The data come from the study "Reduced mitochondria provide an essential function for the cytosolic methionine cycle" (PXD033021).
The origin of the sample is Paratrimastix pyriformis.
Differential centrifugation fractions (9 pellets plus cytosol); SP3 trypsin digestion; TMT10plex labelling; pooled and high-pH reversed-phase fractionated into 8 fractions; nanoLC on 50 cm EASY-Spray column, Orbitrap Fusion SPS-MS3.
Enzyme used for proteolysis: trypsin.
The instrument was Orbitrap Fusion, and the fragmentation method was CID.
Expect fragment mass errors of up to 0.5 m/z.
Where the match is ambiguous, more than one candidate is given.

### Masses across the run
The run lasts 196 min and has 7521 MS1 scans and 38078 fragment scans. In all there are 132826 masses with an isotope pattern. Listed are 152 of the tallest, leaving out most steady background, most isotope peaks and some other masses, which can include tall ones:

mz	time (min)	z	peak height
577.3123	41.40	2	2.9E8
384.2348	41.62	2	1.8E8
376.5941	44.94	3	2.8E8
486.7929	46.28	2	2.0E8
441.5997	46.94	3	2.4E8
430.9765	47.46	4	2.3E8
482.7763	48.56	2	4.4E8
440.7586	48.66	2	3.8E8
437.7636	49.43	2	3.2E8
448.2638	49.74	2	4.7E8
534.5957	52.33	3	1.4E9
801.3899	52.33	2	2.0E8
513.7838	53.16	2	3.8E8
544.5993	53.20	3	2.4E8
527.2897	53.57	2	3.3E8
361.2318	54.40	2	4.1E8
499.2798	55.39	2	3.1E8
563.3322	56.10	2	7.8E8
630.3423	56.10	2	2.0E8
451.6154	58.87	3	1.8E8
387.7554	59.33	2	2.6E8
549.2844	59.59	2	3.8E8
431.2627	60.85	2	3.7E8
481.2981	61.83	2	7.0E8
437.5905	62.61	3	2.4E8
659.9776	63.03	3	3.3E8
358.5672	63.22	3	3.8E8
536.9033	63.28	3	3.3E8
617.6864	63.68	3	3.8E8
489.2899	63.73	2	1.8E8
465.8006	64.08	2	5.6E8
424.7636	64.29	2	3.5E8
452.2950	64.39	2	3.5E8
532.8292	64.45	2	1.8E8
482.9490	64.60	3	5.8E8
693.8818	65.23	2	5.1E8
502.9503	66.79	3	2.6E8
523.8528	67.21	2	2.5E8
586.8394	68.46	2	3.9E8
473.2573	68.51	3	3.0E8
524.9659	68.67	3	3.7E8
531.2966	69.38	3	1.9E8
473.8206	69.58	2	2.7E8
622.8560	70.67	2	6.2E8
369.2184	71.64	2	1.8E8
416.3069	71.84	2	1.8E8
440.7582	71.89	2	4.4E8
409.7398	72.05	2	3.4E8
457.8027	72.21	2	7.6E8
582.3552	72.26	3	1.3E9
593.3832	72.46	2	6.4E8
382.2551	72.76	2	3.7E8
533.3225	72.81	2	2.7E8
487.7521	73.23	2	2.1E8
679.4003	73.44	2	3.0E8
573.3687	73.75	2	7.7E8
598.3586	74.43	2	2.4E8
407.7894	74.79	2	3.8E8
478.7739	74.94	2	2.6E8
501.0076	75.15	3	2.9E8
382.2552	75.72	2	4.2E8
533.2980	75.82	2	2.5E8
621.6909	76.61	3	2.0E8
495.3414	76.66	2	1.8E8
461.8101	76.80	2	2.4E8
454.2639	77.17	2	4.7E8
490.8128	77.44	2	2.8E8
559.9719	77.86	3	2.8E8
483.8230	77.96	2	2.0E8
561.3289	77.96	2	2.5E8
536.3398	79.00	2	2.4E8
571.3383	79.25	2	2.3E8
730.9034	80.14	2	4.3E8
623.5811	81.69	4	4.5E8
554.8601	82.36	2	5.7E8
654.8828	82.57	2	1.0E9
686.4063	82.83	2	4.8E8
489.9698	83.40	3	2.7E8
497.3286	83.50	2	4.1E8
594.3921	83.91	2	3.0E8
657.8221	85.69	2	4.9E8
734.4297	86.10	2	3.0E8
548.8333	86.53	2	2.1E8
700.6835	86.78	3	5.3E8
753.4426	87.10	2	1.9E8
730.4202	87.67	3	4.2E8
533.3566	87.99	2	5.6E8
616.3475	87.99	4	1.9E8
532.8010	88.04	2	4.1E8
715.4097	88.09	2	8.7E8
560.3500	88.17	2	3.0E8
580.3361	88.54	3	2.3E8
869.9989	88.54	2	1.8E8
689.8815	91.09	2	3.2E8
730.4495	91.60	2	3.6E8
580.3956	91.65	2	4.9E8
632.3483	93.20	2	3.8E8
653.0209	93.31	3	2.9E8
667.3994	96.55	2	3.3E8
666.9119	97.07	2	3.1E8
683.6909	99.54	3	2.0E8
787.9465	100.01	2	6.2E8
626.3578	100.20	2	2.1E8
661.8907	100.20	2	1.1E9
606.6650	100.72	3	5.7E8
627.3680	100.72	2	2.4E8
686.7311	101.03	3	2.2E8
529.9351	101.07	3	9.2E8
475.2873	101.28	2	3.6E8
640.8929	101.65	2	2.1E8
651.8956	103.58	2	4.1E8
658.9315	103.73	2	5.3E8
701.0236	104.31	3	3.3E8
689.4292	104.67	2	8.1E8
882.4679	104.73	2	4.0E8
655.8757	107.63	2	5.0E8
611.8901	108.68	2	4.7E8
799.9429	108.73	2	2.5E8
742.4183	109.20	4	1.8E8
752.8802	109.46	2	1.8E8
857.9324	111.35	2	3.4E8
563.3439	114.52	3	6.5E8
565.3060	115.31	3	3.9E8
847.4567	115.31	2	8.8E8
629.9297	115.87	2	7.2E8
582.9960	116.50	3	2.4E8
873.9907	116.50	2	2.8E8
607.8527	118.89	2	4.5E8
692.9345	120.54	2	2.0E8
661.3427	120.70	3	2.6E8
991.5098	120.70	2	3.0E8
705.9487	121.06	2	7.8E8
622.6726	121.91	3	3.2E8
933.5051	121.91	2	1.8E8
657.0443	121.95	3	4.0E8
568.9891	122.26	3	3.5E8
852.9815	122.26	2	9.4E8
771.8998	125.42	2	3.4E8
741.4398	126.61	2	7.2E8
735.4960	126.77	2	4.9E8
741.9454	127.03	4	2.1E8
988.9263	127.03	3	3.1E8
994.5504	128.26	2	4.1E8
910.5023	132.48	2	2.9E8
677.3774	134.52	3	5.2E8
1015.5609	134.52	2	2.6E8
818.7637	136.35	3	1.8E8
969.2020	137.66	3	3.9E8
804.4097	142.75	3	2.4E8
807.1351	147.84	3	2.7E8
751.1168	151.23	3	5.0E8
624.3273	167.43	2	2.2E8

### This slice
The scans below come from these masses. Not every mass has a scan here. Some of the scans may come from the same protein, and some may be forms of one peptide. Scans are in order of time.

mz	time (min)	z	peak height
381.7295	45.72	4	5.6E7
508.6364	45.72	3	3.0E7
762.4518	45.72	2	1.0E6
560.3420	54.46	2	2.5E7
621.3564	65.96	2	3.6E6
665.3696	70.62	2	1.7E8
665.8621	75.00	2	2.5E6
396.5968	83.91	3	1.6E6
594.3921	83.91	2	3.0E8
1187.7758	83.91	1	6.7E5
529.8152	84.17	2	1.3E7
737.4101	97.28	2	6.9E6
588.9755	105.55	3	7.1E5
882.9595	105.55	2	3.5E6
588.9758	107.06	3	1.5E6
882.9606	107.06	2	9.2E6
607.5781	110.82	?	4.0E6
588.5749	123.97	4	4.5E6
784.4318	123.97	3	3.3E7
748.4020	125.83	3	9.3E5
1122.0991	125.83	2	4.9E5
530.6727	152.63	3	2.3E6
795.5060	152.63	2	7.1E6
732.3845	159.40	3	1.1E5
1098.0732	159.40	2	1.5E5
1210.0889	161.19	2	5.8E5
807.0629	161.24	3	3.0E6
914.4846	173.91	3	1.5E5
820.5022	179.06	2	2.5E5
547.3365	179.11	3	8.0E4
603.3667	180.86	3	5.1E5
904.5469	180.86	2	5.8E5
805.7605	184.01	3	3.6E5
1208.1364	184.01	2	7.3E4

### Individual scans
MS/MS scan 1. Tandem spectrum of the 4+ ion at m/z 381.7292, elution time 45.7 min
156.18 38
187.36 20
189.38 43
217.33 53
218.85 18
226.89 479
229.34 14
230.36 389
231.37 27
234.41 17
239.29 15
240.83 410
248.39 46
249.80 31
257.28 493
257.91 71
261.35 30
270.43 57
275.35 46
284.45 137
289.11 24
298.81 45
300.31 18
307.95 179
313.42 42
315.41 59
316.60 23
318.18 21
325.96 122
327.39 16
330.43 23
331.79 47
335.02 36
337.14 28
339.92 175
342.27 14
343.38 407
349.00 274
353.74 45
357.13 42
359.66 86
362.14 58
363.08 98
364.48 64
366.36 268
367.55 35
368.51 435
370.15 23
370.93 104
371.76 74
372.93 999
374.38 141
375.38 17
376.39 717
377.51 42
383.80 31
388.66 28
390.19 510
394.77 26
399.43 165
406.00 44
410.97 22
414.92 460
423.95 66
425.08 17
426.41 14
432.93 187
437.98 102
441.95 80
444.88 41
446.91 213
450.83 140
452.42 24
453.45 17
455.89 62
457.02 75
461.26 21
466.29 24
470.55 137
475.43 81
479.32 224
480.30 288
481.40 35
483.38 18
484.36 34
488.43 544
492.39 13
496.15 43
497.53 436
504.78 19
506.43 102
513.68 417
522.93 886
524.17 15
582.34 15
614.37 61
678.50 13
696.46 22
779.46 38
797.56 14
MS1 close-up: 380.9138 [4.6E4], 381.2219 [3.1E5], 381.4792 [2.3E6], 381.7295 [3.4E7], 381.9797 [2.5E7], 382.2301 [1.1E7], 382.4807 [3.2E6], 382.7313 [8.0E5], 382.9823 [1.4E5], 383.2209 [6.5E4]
Peak labels: y1 376.39, y2 513.68, y2²⁺ 257.28, y3 614.37, y3²⁺ 307.95, y4²⁺ 364.48, y5²⁺ 414.92, y6²⁺ 479.32, y7²⁺ 522.93, b1 343.38, b2 480.30, b2²⁺ 240.83, b3²⁺ 284.45, b4 696.46, b4²⁺ 349.00, b5²⁺ 399.43, b7²⁺ 506.43, y6-H2O²⁺ 470.55, b4-H2O²⁺ 339.92, b6-H2O²⁺ 446.91, b7-H2O²⁺ 497.53, a1 315.41, a2 452.42, y1 13C 377.51, b2 13C 481.40
Interpretation: (+229.16)-LHSETITHK(+229.16) (99%)

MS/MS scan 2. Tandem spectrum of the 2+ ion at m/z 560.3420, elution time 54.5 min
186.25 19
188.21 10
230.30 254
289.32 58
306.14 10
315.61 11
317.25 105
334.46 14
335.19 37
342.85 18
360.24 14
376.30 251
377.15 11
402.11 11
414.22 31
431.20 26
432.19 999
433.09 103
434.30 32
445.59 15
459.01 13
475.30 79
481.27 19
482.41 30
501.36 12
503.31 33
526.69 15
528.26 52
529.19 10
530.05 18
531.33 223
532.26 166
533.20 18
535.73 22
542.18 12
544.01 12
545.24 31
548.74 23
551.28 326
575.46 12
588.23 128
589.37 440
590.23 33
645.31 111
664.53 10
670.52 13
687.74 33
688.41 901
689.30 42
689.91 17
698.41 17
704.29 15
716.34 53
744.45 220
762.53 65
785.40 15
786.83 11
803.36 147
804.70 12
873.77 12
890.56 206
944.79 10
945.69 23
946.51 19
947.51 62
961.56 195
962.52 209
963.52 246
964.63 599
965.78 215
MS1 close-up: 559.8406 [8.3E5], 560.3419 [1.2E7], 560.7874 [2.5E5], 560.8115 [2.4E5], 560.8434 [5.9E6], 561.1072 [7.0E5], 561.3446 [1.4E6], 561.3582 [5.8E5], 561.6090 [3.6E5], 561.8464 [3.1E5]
Peak labels: y1 376.30, y2 475.30, y4 589.37, y5 688.41, y6 803.36, b1 317.25, b2 432.19, b3 531.33, b4 588.23, b5 645.31, b6 744.45, b2-H2O 414.22, a1 289.32, a3 503.31, a6 716.34, precursor-H2O²⁺ 551.28, y1 13C 377.15, b2 13C 433.09, y4 13C 590.23, y5 13C 689.30
Interpretation: (+229.16)-SDVGGVK(+229.16) (99%)

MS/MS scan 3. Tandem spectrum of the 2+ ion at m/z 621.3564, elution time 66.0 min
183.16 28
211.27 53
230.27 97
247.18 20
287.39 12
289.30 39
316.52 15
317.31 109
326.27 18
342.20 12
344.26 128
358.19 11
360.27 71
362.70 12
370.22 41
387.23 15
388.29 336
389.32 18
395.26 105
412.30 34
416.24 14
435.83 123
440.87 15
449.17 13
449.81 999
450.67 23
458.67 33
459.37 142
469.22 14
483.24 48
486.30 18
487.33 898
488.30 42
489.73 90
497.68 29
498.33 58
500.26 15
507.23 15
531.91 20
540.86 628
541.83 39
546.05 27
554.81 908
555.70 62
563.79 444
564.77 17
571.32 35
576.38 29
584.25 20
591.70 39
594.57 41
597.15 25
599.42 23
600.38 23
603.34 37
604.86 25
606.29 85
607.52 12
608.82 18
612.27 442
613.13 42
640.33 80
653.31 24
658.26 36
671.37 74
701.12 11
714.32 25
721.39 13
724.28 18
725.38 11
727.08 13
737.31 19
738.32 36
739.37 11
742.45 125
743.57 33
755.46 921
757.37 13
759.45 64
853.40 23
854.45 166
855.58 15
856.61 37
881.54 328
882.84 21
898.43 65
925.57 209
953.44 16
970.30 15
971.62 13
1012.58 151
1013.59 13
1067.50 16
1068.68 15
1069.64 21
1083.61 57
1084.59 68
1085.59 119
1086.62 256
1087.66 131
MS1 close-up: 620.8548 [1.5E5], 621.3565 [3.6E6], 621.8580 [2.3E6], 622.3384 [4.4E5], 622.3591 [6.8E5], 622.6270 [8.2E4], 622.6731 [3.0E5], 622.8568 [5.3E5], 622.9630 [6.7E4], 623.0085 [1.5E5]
Peak labels: y3 344.26, y5 571.32, y7 755.46, y8 854.45, y9 925.57, b1 317.31, b2 388.29, b3 487.33, b5 671.37, b6 742.45, b7 898.43, b7²⁺ 449.81, b9²⁺ 554.81, y4-NH3 483.24, y6-H2O 640.33, y7-NH3 738.32, b2-H2O 370.22, b7-NH3 881.54, a1 289.30, a2 360.27, a3 459.37, precursor-H2O²⁺ 612.27, b2 13C 389.32, b3 13C 488.30, y7-NH3 13C 739.37, b6 13C 743.57, y8 13C 855.58
Interpretation: (+229.16)-SAVPSARPLN(+0.98) (99%)

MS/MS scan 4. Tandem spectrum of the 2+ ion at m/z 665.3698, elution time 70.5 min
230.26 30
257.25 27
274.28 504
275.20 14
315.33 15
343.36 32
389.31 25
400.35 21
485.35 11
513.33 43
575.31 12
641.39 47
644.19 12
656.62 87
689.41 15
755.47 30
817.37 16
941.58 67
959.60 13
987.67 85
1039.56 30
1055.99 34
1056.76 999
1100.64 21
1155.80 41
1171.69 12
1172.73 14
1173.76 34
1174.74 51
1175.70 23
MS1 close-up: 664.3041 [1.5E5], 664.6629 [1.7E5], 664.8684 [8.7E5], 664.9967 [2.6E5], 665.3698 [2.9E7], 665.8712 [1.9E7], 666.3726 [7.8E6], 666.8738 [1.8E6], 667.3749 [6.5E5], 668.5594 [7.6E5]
Peak labels: y2 274.28, y3 389.31, y9 987.67, b1 343.36, b2 400.35, b3 513.33, b4 641.39, b5 755.47, b7 941.58, b8 1056.76, b9 1155.80, y2-NH3 257.25, b8-NH3 1039.56, a1 315.33, precursor-H2O²⁺ 656.62
Interpretation: (+229.16)-LGLQNGEDVR (99%)

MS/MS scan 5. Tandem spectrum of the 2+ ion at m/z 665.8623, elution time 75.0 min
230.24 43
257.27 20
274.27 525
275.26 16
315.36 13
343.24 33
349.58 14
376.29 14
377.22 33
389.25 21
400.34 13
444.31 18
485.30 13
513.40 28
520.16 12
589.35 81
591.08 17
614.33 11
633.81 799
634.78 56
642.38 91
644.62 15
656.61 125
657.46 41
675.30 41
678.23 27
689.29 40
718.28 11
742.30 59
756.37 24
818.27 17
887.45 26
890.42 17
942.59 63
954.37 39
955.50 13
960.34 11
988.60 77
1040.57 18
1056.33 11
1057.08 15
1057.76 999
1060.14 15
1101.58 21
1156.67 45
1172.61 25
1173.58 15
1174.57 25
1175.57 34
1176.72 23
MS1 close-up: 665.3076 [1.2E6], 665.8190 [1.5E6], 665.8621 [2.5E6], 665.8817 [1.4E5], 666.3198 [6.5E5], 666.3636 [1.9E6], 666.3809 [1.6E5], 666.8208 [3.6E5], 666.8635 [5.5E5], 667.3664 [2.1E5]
Against scan 4, this peptide measures about 0.98 Da heavier. Shared peaks include scan 4's b1, b3, y2 and y3.
Peak labels: y2 274.27, y3 389.25, y6 689.29, y9 988.60, b1 343.24, b3 513.40, b4 642.38, b5 756.37, b7 942.59, b8 1057.76, b9 1156.67, y2-NH3 257.27, precursor-H2O²⁺ 656.61
Interpretation: (+229.16)-LGLQ(+0.98)NGEDVR (98%)

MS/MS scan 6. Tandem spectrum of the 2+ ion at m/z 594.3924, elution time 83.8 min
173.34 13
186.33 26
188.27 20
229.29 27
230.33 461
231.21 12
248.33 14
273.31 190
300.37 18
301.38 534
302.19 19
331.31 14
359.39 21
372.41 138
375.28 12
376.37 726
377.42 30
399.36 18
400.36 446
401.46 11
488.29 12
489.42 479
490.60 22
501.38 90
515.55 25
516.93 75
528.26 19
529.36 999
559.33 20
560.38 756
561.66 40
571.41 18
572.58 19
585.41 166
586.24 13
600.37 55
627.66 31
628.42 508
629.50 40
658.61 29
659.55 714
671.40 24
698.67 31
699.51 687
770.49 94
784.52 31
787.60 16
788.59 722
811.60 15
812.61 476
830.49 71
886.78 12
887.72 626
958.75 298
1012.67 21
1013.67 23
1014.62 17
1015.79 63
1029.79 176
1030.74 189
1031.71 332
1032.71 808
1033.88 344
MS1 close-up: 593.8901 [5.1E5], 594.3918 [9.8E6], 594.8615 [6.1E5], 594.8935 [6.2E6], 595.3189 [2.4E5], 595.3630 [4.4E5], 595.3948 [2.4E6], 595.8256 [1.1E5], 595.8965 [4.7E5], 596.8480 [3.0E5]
Peak labels: y1 376.37, y2 489.42, y3 560.38, y4 659.55, y5 788.59, y6 887.72, b1 301.38, b2 400.36, b3 529.36, b4 628.42, b5 699.51, b6 812.61, y1-NH3 359.39, y5-H2O 770.49, a1 273.31, a2 372.41, a3 501.38, a6 784.52, precursor-H2O²⁺ 585.41, y1 13C 377.42, b2 13C 401.46, y2 13C 490.60, b4 13C 629.50
Interpretation: (+229.16)-AVEVAIK(+229.16) (99%)

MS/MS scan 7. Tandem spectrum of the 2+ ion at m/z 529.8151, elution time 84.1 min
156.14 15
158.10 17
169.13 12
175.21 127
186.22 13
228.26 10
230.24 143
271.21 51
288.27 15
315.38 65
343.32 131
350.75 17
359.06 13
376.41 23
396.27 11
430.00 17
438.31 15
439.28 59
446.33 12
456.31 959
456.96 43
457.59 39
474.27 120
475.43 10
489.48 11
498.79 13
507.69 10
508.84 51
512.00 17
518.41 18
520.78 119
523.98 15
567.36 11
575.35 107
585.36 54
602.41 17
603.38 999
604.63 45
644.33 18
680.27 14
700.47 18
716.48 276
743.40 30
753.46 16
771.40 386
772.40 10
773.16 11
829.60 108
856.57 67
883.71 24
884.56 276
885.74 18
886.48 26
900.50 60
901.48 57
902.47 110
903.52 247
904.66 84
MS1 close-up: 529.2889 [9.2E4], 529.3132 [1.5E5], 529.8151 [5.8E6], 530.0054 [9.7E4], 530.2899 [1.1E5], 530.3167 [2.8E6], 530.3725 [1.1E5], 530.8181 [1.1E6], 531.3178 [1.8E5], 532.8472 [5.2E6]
Peak labels: y1 175.21, y4 456.31, y6 716.48, b1 343.32, b2 474.27, b3 603.38, b5 771.40, b6 884.56, y2-NH3 271.21, y4-NH3 439.28, a1 315.38, a3 575.35, a5 743.40, a6 856.57, precursor-H2O²⁺ 520.78, b2 13C 475.43, b5 13C 772.40, b6 13C 885.74
Interpretation: (+229.16)-LMEPALR (99%)

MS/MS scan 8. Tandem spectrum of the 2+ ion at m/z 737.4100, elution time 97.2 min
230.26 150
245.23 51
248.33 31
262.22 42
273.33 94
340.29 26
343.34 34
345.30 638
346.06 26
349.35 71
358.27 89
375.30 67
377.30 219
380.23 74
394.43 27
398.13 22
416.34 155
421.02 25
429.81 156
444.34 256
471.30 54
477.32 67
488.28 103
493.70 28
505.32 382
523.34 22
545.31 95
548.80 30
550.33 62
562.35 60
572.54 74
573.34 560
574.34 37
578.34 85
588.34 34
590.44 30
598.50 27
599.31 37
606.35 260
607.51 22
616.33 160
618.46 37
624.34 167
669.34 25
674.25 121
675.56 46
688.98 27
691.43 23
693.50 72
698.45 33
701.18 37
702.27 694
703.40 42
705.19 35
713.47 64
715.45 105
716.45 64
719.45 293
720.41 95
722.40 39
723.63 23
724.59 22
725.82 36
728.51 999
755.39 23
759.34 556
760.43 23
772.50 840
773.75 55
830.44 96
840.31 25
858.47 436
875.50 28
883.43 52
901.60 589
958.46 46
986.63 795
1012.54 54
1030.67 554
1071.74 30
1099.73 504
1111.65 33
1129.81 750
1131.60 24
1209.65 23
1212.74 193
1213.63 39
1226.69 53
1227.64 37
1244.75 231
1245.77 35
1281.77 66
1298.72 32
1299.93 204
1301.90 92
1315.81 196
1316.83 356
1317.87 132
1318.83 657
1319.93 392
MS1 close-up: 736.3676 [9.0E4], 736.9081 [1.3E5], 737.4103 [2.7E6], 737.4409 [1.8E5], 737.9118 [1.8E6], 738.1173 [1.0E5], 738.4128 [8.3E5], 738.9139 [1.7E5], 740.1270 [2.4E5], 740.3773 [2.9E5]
Peak labels: y2 262.22, y3 375.30, y4 488.28, y5 616.33, y6 715.45, y7 772.50, y8 901.60, y9 1030.67, y10 1129.81, b1 345.30, b2 444.34, b3 573.34, b4 702.27, b5 759.34, b6 858.47, b7 986.63, b8 1099.73, b9 1212.74, b10 1299.93, y2-NH3 245.23, y4-NH3 471.30, y5-H2O 598.50, y6-NH3 698.45, y9-H2O 1012.54, y10-H2O 1111.65, b10-H2O 1281.77, a2 416.34, a3 545.31, a4 674.25, a6 830.44, y3-NH3 or y6²⁺ 358.27, precursor-H2O²⁺ 728.51, b3 13C 574.34, b4 13C 703.40, y6 13C 716.45, b5 13C 760.43, b9 13C 1213.63
Interpretation: (+229.16)-DVEEGVQILSR (99%)

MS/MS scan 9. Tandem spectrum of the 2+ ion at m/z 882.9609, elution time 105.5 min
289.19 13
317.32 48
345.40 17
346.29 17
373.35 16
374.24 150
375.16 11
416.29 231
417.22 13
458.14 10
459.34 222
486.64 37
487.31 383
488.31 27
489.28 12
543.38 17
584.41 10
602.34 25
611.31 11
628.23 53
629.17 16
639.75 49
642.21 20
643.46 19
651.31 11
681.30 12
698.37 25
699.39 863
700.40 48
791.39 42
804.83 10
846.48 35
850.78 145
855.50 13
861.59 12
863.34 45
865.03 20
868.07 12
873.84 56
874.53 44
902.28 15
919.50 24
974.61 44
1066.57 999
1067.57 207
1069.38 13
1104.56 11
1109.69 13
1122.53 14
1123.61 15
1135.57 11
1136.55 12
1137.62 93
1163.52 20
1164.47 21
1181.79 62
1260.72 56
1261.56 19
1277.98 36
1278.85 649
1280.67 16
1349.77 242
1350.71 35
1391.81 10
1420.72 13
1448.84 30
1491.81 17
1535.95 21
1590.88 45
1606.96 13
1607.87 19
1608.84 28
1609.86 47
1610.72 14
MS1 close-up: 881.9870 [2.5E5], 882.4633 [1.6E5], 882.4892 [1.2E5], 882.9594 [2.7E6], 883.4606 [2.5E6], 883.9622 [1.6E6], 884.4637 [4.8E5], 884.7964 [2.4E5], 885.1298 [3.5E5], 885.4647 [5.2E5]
Peak labels: y4 416.29, y7 791.39, y8 919.50, y9 1066.57, y11 1278.85, y13 1448.84, b1 317.32, b2 374.24, b3 487.31, b5 699.39, b6 846.48, b7 974.61, b8 1137.62, b10 1349.77, b11 1420.72, b12 1491.81, b13 1590.88, y10-H2O 1163.52, y10-NH3 1164.47, y11-H2O 1260.72, a3 459.34, b2 13C 375.16, y4 13C 417.22, b3 13C 488.31, b5 13C 700.40, y9 13C 1067.57, b10 13C 1350.71
Interpretation: (+229.16)-SGIPN(+0.98)FQYPDAAVR (98%)

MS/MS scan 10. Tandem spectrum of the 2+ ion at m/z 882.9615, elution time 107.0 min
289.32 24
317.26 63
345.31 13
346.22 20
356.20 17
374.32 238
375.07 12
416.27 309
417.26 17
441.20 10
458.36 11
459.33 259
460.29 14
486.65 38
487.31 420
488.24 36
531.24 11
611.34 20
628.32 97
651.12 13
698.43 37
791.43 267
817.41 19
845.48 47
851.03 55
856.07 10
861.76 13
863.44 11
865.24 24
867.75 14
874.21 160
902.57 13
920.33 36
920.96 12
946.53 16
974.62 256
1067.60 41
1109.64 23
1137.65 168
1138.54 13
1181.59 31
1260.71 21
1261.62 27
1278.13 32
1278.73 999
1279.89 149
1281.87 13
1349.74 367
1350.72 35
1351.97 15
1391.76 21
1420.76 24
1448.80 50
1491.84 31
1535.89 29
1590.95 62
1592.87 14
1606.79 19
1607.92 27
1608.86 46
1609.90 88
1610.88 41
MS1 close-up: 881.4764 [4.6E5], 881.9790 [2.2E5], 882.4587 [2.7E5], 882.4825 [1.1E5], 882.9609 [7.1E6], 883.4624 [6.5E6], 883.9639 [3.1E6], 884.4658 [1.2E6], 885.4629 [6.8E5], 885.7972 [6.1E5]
The same precursor as scan 9. A modification may sit on another residue here, which would move the fragments between the two sites. The peaks in common include that scan's b10, b11, b12, b13, y4, y7, y11 and y13.
Peak labels: y3 345.31, y4 416.27, y6 628.32, y7 791.43, y9 1067.60, y10 1181.59, y11 1278.73, y12 1391.76, y13 1448.80, b1 317.26, b2 374.32, b3 487.31, b5 698.43, b6 845.48, b7 974.62, b8 1137.65, b10 1349.74, b11 1420.76, b12 1491.84, b13 1590.95, y6-NH3 611.34, y11-H2O 1260.71, y11-NH3 1261.62, a1 289.32, a2 346.22, a3 459.33, a8 1109.64, precursor-H2O²⁺ 874.21, y4 13C 417.26, b3 13C 488.24, b8 13C 1138.54, y11 13C 1279.89, b10 13C 1350.72
Interpretation: (+229.16)-SGIPNFQ(+0.98)YPDAAVR (99%)

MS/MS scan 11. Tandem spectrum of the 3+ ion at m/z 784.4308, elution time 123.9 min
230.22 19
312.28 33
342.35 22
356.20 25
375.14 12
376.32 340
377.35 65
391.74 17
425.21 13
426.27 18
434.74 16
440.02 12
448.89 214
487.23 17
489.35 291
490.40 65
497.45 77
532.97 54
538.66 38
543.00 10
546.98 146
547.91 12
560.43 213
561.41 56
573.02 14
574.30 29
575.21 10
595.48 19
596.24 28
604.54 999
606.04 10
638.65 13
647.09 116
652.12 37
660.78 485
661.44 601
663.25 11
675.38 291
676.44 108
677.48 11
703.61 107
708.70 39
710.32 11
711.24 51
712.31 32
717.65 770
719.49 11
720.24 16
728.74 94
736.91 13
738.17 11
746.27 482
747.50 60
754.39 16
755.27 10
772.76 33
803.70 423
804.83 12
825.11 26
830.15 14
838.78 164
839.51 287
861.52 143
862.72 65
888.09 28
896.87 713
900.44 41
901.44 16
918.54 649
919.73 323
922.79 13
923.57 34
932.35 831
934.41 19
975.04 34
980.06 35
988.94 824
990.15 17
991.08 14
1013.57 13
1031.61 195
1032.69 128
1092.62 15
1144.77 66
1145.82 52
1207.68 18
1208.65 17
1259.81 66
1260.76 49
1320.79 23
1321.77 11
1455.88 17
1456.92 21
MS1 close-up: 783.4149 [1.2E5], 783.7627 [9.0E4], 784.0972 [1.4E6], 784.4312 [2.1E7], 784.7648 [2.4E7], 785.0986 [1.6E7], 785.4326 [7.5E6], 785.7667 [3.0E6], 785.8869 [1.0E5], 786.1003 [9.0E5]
Peak labels: y1 376.32, y2 489.35, y3 560.43, y4 675.38, y6 861.52, y7 918.54, y8 1031.61, y9 1144.77, y10 1259.81, y12 1455.88, y12²⁺ 728.74, b3 574.30, b4²⁺ 356.20, b6²⁺ 448.89, b7²⁺ 497.45, b8²⁺ 546.98, b9 1207.68, b9²⁺ 604.54, b10 1320.79, b10²⁺ 660.78, b11²⁺ 717.65, b12²⁺ 746.27, b13²⁺ 803.70, b14²⁺ 838.78, b15²⁺ 896.87, b16²⁺ 932.35, b17²⁺ 988.94, y7-H2O 900.44, y1 13C 377.35, y2 13C 490.40, y3 13C 561.41, b3 13C 575.21, y4 13C 676.44, y6 13C 862.72, y7-H2O 13C 901.44, y7 13C 919.73, y8 13C 1032.69, y9 13C 1145.82, b9 13C 1208.65, y10 13C 1260.76, b10 13C 1321.77
Interpretation: (+229.16)-AWSHANPVDILGDADAIK(+229.16) (99%)

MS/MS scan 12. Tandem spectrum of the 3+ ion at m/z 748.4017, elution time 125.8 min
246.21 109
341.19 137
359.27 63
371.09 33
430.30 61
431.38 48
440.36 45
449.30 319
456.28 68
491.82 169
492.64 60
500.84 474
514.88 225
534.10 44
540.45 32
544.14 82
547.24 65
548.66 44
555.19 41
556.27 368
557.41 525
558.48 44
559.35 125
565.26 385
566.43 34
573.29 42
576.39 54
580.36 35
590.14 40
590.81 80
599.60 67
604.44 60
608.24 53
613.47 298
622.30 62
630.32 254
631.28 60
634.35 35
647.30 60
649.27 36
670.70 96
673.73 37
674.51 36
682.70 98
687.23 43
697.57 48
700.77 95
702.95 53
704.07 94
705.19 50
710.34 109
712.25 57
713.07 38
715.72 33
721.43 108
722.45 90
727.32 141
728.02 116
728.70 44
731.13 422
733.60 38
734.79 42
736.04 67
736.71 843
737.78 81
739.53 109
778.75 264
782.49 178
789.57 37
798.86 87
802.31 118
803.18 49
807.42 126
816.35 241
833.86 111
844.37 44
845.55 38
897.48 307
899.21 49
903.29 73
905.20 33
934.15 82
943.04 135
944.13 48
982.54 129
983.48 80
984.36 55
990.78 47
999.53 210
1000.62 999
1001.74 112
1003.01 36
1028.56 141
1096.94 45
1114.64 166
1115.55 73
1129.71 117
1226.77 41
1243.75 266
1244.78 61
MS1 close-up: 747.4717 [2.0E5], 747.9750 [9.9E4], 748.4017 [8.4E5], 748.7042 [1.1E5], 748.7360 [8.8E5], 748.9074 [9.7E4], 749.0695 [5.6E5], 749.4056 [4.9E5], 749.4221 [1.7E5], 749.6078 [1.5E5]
Peak labels: y2 246.21, y3 359.27, y4 430.30, y5 559.35, y6 630.32, y8 802.31, y10 1000.62, y10²⁺ 500.84, y11 1114.64, y14²⁺ 731.13, b2 456.28, b3 557.41, b5 782.49, b6 897.48, b6²⁺ 449.30, b7 1028.56, b8 1129.71, b8²⁺ 565.26, b9 1243.75, b9²⁺ 622.30, b11²⁺ 721.43, b13²⁺ 807.42, b16²⁺ 943.04, b17²⁺ 999.53, y3-H2O 341.19, y10-H2O 982.54, y10-H2O²⁺ 491.82, b16-H2O²⁺ 934.15, b3 13C 558.48, y6 13C 631.28, y8 13C 803.18, y10-H2O 13C 983.48, y10 13C 1001.74, y11 13C 1115.55, b9 13C 1244.78
Interpretation: (+229.16)-ILTPQDMTNPTATAEAIAR (99%)

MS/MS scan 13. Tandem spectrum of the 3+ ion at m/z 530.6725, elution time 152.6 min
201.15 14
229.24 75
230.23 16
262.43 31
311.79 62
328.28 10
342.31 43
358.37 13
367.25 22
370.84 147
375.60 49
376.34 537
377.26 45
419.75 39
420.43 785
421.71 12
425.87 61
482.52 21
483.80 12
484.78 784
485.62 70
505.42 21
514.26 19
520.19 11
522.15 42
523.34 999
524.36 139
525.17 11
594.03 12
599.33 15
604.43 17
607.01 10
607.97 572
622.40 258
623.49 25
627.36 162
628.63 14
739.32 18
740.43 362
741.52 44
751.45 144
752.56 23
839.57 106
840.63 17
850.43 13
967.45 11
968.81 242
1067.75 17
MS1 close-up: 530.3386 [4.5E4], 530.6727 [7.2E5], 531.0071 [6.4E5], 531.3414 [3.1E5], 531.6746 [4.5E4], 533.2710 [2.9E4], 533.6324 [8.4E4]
Peak labels: y1 376.34, y2 523.34, y2²⁺ 262.43, y3 622.40, y3²⁺ 311.79, y4 751.45, y5²⁺ 425.87, y6²⁺ 482.52, b3²⁺ 229.24, b5 627.36, b6 740.43, b6²⁺ 370.84, b7 839.57, b7²⁺ 420.43, b8²⁺ 484.78, b10²⁺ 607.97, y2-H2O 505.42, y1 13C 377.26, y2 13C 524.36, y3 13C 623.49, b6 13C 741.52, y4 13C 752.56, b7 13C 840.63
Interpretation: (+229.16)-GLGGILVEVFK(+229.16) (99%)

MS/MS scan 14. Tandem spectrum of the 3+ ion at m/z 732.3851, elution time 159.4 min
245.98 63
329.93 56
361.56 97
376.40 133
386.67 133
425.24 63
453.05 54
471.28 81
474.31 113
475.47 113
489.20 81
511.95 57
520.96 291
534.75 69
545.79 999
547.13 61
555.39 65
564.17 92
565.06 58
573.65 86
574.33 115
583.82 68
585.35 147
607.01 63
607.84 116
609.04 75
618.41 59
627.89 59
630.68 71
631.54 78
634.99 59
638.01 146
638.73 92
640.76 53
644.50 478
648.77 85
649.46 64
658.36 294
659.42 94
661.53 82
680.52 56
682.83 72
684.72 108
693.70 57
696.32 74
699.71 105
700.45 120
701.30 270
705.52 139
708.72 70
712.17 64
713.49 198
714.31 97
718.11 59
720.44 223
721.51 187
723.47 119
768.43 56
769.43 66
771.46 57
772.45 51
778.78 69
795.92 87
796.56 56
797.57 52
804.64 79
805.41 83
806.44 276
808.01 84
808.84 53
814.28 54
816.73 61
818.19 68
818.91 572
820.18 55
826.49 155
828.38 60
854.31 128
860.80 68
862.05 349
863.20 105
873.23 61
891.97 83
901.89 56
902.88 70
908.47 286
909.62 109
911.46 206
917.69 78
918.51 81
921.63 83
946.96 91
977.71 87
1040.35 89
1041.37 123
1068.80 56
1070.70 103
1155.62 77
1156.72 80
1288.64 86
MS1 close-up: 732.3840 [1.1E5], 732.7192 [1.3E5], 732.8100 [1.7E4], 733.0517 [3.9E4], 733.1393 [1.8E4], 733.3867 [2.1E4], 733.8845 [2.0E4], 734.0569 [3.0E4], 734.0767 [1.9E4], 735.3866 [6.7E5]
Peak labels: y4 474.31, y6 658.36, y7 771.46, y8 828.38, y10²⁺ 520.96, y11²⁺ 564.17, y12²⁺ 644.50, y13²⁺ 701.30, b4 471.28, b5 585.35, b8 908.47, b10 1155.62, b12²⁺ 684.72, b14²⁺ 769.43, y6 13C 659.42, b8 13C 909.62
Interpretation: ELDINPLLC(+57.02)SPDGILALDAR (99%)

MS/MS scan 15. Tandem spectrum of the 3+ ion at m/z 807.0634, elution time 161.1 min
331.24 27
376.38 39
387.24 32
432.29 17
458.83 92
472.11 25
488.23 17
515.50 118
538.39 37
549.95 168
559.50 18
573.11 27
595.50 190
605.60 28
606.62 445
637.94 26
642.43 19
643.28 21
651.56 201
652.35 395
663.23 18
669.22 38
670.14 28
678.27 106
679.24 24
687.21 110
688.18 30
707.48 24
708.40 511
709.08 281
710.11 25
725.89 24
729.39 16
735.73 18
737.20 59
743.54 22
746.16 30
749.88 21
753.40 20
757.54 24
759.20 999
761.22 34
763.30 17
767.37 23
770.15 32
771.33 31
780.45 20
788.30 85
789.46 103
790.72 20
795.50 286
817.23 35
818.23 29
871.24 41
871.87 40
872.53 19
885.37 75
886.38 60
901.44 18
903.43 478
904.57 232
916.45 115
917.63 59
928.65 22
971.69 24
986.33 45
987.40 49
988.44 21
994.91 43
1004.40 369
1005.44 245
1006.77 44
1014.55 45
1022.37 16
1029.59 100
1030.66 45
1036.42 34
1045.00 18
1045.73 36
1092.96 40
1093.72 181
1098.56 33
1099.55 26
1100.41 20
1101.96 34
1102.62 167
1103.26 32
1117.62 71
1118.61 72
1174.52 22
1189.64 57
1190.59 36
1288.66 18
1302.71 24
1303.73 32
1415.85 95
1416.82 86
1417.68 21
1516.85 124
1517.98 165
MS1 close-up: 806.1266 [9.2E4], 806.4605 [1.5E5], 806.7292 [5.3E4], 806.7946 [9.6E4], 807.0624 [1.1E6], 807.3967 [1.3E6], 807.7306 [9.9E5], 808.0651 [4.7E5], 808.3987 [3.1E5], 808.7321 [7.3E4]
Peak labels: y3 331.24, y4 432.29, y6 678.27, y8 903.43, y9 1004.40, y10 1117.62, b7 916.45, b7²⁺ 458.83, b8 1029.59, b8²⁺ 515.50, b9 1189.64, b9²⁺ 595.50, b10 1302.71, b11 1415.85, b11²⁺ 708.40, b12 1516.85, b12²⁺ 759.20, y7-H2O 788.30, y8-H2O 885.37, y9-NH3 987.40, a6 789.46, y6 13C 679.24, y8 13C 904.57, b7 13C 917.63, y9-NH3 13C 988.44, y9 13C 1005.44, b8 13C 1030.66, b9 13C 1190.59, b11 13C 1416.82
Interpretation: (+229.16)-DANTDAVLC(+57.02)ILTPQDMTNPT (99%)

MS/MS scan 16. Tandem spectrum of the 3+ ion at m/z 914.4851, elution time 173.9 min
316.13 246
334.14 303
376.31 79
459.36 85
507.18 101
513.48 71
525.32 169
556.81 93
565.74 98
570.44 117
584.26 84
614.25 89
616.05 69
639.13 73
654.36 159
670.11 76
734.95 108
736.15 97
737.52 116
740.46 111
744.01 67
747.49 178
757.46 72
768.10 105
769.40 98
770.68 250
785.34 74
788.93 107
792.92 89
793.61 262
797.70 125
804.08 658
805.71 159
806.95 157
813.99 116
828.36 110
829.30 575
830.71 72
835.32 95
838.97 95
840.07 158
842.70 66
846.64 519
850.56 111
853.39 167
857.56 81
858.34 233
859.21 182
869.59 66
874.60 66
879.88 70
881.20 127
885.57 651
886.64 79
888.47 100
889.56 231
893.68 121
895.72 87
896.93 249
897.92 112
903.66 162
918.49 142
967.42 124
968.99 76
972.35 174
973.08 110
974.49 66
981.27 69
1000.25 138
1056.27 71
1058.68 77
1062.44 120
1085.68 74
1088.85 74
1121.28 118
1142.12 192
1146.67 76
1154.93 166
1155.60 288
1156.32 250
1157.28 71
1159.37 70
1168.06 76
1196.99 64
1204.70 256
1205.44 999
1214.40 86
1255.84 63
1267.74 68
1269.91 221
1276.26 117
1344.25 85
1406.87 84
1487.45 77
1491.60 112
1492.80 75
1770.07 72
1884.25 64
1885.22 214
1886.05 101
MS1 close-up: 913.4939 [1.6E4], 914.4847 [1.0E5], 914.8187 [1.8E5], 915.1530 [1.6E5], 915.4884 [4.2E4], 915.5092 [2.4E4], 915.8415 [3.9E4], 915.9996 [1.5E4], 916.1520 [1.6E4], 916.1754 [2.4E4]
Peak labels: y2 334.14, y7 858.34, y8 972.35, y9 1085.68, y10 1156.32, b3 513.48, b4 584.26, b5 747.49, b6 804.08, b13²⁺ 744.01, b14²⁺ 793.61, b15²⁺ 829.30, b16 1770.07, b16²⁺ 885.57, b21²⁺ 1155.60, b22²⁺ 1204.70, y2-H2O 316.13, y5-H2O 614.25, b13-H2O²⁺ 734.95, a7 889.56, y10 13C 1157.28
Interpretation: (+229.16)-VLAAYGLPGGQTEVALNPEQAVEW (90%)

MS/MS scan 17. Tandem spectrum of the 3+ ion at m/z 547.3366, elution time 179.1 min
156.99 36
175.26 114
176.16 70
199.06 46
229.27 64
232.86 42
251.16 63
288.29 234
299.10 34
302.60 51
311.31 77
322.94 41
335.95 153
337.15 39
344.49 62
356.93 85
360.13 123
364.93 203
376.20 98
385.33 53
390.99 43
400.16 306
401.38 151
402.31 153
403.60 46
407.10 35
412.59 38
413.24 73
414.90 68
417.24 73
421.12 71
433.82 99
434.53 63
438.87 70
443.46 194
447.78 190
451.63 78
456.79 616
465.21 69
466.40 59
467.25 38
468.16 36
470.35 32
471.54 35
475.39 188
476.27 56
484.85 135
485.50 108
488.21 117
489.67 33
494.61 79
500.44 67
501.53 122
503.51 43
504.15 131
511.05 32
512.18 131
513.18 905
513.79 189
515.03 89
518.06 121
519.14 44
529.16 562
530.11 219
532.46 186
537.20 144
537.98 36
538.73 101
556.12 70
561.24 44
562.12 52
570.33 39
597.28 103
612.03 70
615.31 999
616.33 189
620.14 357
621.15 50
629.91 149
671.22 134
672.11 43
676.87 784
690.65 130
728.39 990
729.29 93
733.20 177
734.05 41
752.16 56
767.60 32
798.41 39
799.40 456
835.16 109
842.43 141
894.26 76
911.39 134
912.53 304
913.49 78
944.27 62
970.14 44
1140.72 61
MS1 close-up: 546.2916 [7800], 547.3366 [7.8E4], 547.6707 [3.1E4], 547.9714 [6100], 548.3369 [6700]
Peak labels: y1 175.26, y2 288.29, y4 500.44, y5 615.31, y6 728.39, y6²⁺ 364.93, y8²⁺ 485.50, b2 443.46, b4 671.22, b5 799.40, b6 912.53, b6²⁺ 456.79, b7²⁺ 513.18, b8 1140.72, b9²⁺ 620.14, b10²⁺ 676.87, y5-H2O 597.28, b6-H2O²⁺ 447.78, y5 13C 616.33, b4 13C 672.11, y6 13C 729.29, b6 13C 913.49
Interpretation: (+229.16)-VNIDQLIDVILR (99%)

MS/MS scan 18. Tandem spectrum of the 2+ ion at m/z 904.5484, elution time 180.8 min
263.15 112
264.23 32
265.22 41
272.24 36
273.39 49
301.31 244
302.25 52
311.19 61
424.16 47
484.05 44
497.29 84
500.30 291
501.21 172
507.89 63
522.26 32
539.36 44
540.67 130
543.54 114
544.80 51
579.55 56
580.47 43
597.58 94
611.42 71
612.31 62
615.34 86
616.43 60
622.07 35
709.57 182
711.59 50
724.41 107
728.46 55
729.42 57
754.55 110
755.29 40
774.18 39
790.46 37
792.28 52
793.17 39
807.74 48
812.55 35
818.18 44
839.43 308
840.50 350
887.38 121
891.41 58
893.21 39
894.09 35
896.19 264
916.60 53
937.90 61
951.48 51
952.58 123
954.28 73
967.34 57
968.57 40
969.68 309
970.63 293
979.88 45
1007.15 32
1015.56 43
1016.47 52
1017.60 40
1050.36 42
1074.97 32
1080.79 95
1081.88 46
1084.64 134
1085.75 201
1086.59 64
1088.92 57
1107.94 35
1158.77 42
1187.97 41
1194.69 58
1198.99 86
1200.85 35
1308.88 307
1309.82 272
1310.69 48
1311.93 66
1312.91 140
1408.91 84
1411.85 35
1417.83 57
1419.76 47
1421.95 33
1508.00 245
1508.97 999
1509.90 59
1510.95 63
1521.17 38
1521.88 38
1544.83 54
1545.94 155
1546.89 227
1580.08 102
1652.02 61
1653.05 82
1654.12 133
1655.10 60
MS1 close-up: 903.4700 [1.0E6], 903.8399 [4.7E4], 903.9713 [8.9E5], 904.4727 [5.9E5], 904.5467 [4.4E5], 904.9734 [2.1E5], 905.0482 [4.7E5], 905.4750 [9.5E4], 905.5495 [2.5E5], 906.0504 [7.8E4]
Compared with scan 17, this peptide measures about 168.09 Da heavier. Recurring here: that scan's y4, y5 and y6. Shifted by that mass: that scan's b2 to 611.42 (b4 here), b4 to 839.43 (b6 here), b6 to 1080.79 (b8 here), b8 to 1308.88 (b10 here).
Peak labels: y4 500.30, y5 615.34, y6 728.46, y8 969.68, y9 1084.64, y11 1311.93, y13 1508.00, y13²⁺ 754.55, b1 301.31, b3 497.29, b4 611.42, b5 724.41, b6 839.43, b8 1080.79, b10 1308.88, y5-H2O 597.58, y6-NH3 711.59, y8-NH3 952.58, a1 273.39, b8 13C 1081.88, b10 13C 1309.82
Interpretation: (+229.16)-APVNIDQLIDVILR (99%)

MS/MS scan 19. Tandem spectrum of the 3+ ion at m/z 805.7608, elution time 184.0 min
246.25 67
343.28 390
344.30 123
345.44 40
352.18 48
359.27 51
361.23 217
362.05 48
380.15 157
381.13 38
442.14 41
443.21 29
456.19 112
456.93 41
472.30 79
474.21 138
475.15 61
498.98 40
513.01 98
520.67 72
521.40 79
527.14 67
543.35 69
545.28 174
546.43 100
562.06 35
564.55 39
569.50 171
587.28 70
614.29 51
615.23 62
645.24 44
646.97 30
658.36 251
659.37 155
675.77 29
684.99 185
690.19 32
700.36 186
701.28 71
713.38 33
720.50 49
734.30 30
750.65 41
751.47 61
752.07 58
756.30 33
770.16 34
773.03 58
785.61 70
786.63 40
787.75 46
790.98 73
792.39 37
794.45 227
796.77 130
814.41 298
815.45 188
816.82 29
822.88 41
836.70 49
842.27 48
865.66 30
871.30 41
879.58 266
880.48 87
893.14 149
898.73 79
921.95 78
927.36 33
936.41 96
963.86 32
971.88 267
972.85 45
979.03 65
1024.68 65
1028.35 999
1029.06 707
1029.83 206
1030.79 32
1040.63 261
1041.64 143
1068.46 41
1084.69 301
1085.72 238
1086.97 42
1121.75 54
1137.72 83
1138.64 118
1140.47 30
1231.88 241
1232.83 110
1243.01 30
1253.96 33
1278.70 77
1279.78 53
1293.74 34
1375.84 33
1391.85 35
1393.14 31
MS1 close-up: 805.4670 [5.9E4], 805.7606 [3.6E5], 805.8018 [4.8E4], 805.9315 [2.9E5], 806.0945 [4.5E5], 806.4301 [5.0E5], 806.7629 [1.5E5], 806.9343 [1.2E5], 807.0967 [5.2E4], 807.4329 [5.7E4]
Compared with scan 14, this peptide measures about 220.13 Da heavier. The peaks in common include that scan's y4 and y6. Moved by the same mass, divided by the ion's charge: scan 14's b12²⁺ to 794.45, b14²⁺ to 879.58.
Peak labels: y2 246.25, y3 361.23, y4 474.21, y5 545.28, y6 658.36, y10 1040.63, y12 1278.70, y19²⁺ 1029.06, b1 359.27, b2 472.30, b3 587.28, b4 700.36, b5 814.41, b7 1024.68, b7²⁺ 513.01, b8 1137.72, b8²⁺ 569.50, b12²⁺ 794.45, b13²⁺ 822.88, b14²⁺ 879.58, b15²⁺ 936.41, b17²⁺ 1028.35, y4-H2O or b6²⁺ 456.19, y3 13C 362.05, b4 13C 701.28, b5 13C 815.45, y10 13C 1041.64, y12 13C 1279.78
Interpretation: (+229.16)-ELDINPLLC(+47.98)SPDGILALDAR (90%)

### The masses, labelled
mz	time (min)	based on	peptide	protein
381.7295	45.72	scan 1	(+229.16)-LHSETITHK(+229.16)	Acetyl-CoA synthetase (A0ABQ8UX06)
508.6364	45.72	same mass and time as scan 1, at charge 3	(+229.16)-LHSETITHK(+229.16)	Acetyl-CoA synthetase (A0ABQ8UX06)
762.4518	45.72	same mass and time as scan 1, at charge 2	(+229.16)-LHSETITHK(+229.16)	Acetyl-CoA synthetase (A0ABQ8UX06)
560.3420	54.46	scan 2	(+229.16)-SDVGGVK(+229.16)	Acetyl-CoA synthetase (A0ABQ8UX06)
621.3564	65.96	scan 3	(+229.16)-SAVPSARPLN(+0.98)	Acetyl-CoA synthetase (A0ABQ8UX06)
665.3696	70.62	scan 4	(+229.16)-LGLQNGEDVR	Acetyl-CoA synthetase (A0ABQ8UX06)
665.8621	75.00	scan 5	(+229.16)-LGLQ(+0.98)NGEDVR	Acetyl-CoA synthetase (A0ABQ8UX06)
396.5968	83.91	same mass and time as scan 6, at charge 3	(+229.16)-AVEVAIK(+229.16)	Acetyl-CoA synthetase (A0ABQ8UX06)
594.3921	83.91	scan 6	(+229.16)-AVEVAIK(+229.16)	Acetyl-CoA synthetase (A0ABQ8UX06)
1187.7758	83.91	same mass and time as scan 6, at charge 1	(+229.16)-AVEVAIK(+229.16)	Acetyl-CoA synthetase (A0ABQ8UX06)
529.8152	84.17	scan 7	(+229.16)-LMEPALR	Acetyl-CoA synthetase (A0ABQ8UX06)
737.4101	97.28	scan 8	(+229.16)-DVEEGVQILSR	Acetyl-CoA synthetase (A0ABQ8UX06)
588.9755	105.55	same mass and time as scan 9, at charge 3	(+229.16)-SGIPN(+0.98)FQYPDAAVR	Acetyl-CoA synthetase (A0ABQ8UX06)
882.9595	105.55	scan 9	(+229.16)-SGIPN(+0.98)FQYPDAAVR	Acetyl-CoA synthetase (A0ABQ8UX06)
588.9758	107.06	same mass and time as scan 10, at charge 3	(+229.16)-SGIPNFQ(+0.98)YPDAAVR	Acetyl-CoA synthetase (A0ABQ8UX06)
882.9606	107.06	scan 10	(+229.16)-SGIPNFQ(+0.98)YPDAAVR	Acetyl-CoA synthetase (A0ABQ8UX06)
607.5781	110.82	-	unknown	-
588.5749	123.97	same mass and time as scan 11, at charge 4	(+229.16)-AWSHANPVDILGDADAIK(+229.16)	Acetyl-CoA synthetase (A0ABQ8UX06)
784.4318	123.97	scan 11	(+229.16)-AWSHANPVDILGDADAIK(+229.16)	Acetyl-CoA synthetase (A0ABQ8UX06)
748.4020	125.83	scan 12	(+229.16)-ILTPQDMTNPTATAEAIAR	Acetyl-CoA synthetase (A0ABQ8UX06)
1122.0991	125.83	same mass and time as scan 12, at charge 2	(+229.16)-ILTPQDMTNPTATAEAIAR	Acetyl-CoA synthetase (A0ABQ8UX06)
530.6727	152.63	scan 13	(+229.16)-GLGGILVEVFK(+229.16)	Acetyl-CoA synthetase (A0ABQ8UX06)
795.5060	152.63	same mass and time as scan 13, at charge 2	(+229.16)-GLGGILVEVFK(+229.16)	Acetyl-CoA synthetase (A0ABQ8UX06)
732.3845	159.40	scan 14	ELDINPLLC(+57.02)SPDGILALDAR	Acetyl-CoA synthetase (A0ABQ8UX06)
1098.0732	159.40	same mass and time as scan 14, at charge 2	ELDINPLLC(+57.02)SPDGILALDAR	Acetyl-CoA synthetase (A0ABQ8UX06)
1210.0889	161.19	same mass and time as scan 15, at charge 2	(+229.16)-DANTDAVLC(+57.02)ILTPQDMTNPT	Acetyl-CoA synthetase (A0ABQ8UX06)
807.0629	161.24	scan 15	(+229.16)-DANTDAVLC(+57.02)ILTPQDMTNPT	Acetyl-CoA synthetase (A0ABQ8UX06)
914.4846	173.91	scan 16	(+229.16)-VLAAYGLPGGQTEVALNPEQAVEW	Acetyl-CoA synthetase (A0ABQ8UX06)
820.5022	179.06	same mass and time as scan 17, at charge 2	(+229.16)-VNIDQLIDVILR	Acetyl-CoA synthetase (A0ABQ8UX06)
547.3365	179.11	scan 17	(+229.16)-VNIDQLIDVILR	Acetyl-CoA synthetase (A0ABQ8UX06)
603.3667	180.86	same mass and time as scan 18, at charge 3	(+229.16)-APVNIDQLIDVILR	Acetyl-CoA synthetase (A0ABQ8UX06)
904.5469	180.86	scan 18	(+229.16)-APVNIDQLIDVILR	Acetyl-CoA synthetase (A0ABQ8UX06)
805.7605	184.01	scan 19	(+229.16)-ELDINPLLC(+47.98)SPDGILALDAR	Acetyl-CoA synthetase (A0ABQ8UX06)
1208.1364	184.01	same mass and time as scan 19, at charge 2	(+229.16)-ELDINPLLC(+47.98)SPDGILALDAR	Acetyl-CoA synthetase (A0ABQ8UX06)

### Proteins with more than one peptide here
- Scans 1, 2, 3, 4, 5, 6, 7, 8, 9, 10, 11, 12, 13, 14, 15, 16, 17, 18 and 19: 16 peptides of Acetyl-CoA synthetase (PAPYR_1269, A0ABQ8UX06). These scans cover residues 475-492, 496-530, 551-575, 614-620, 634-657, 669-694, 747-757, 791-804, 817-836 and 853-862 of its 862 residues.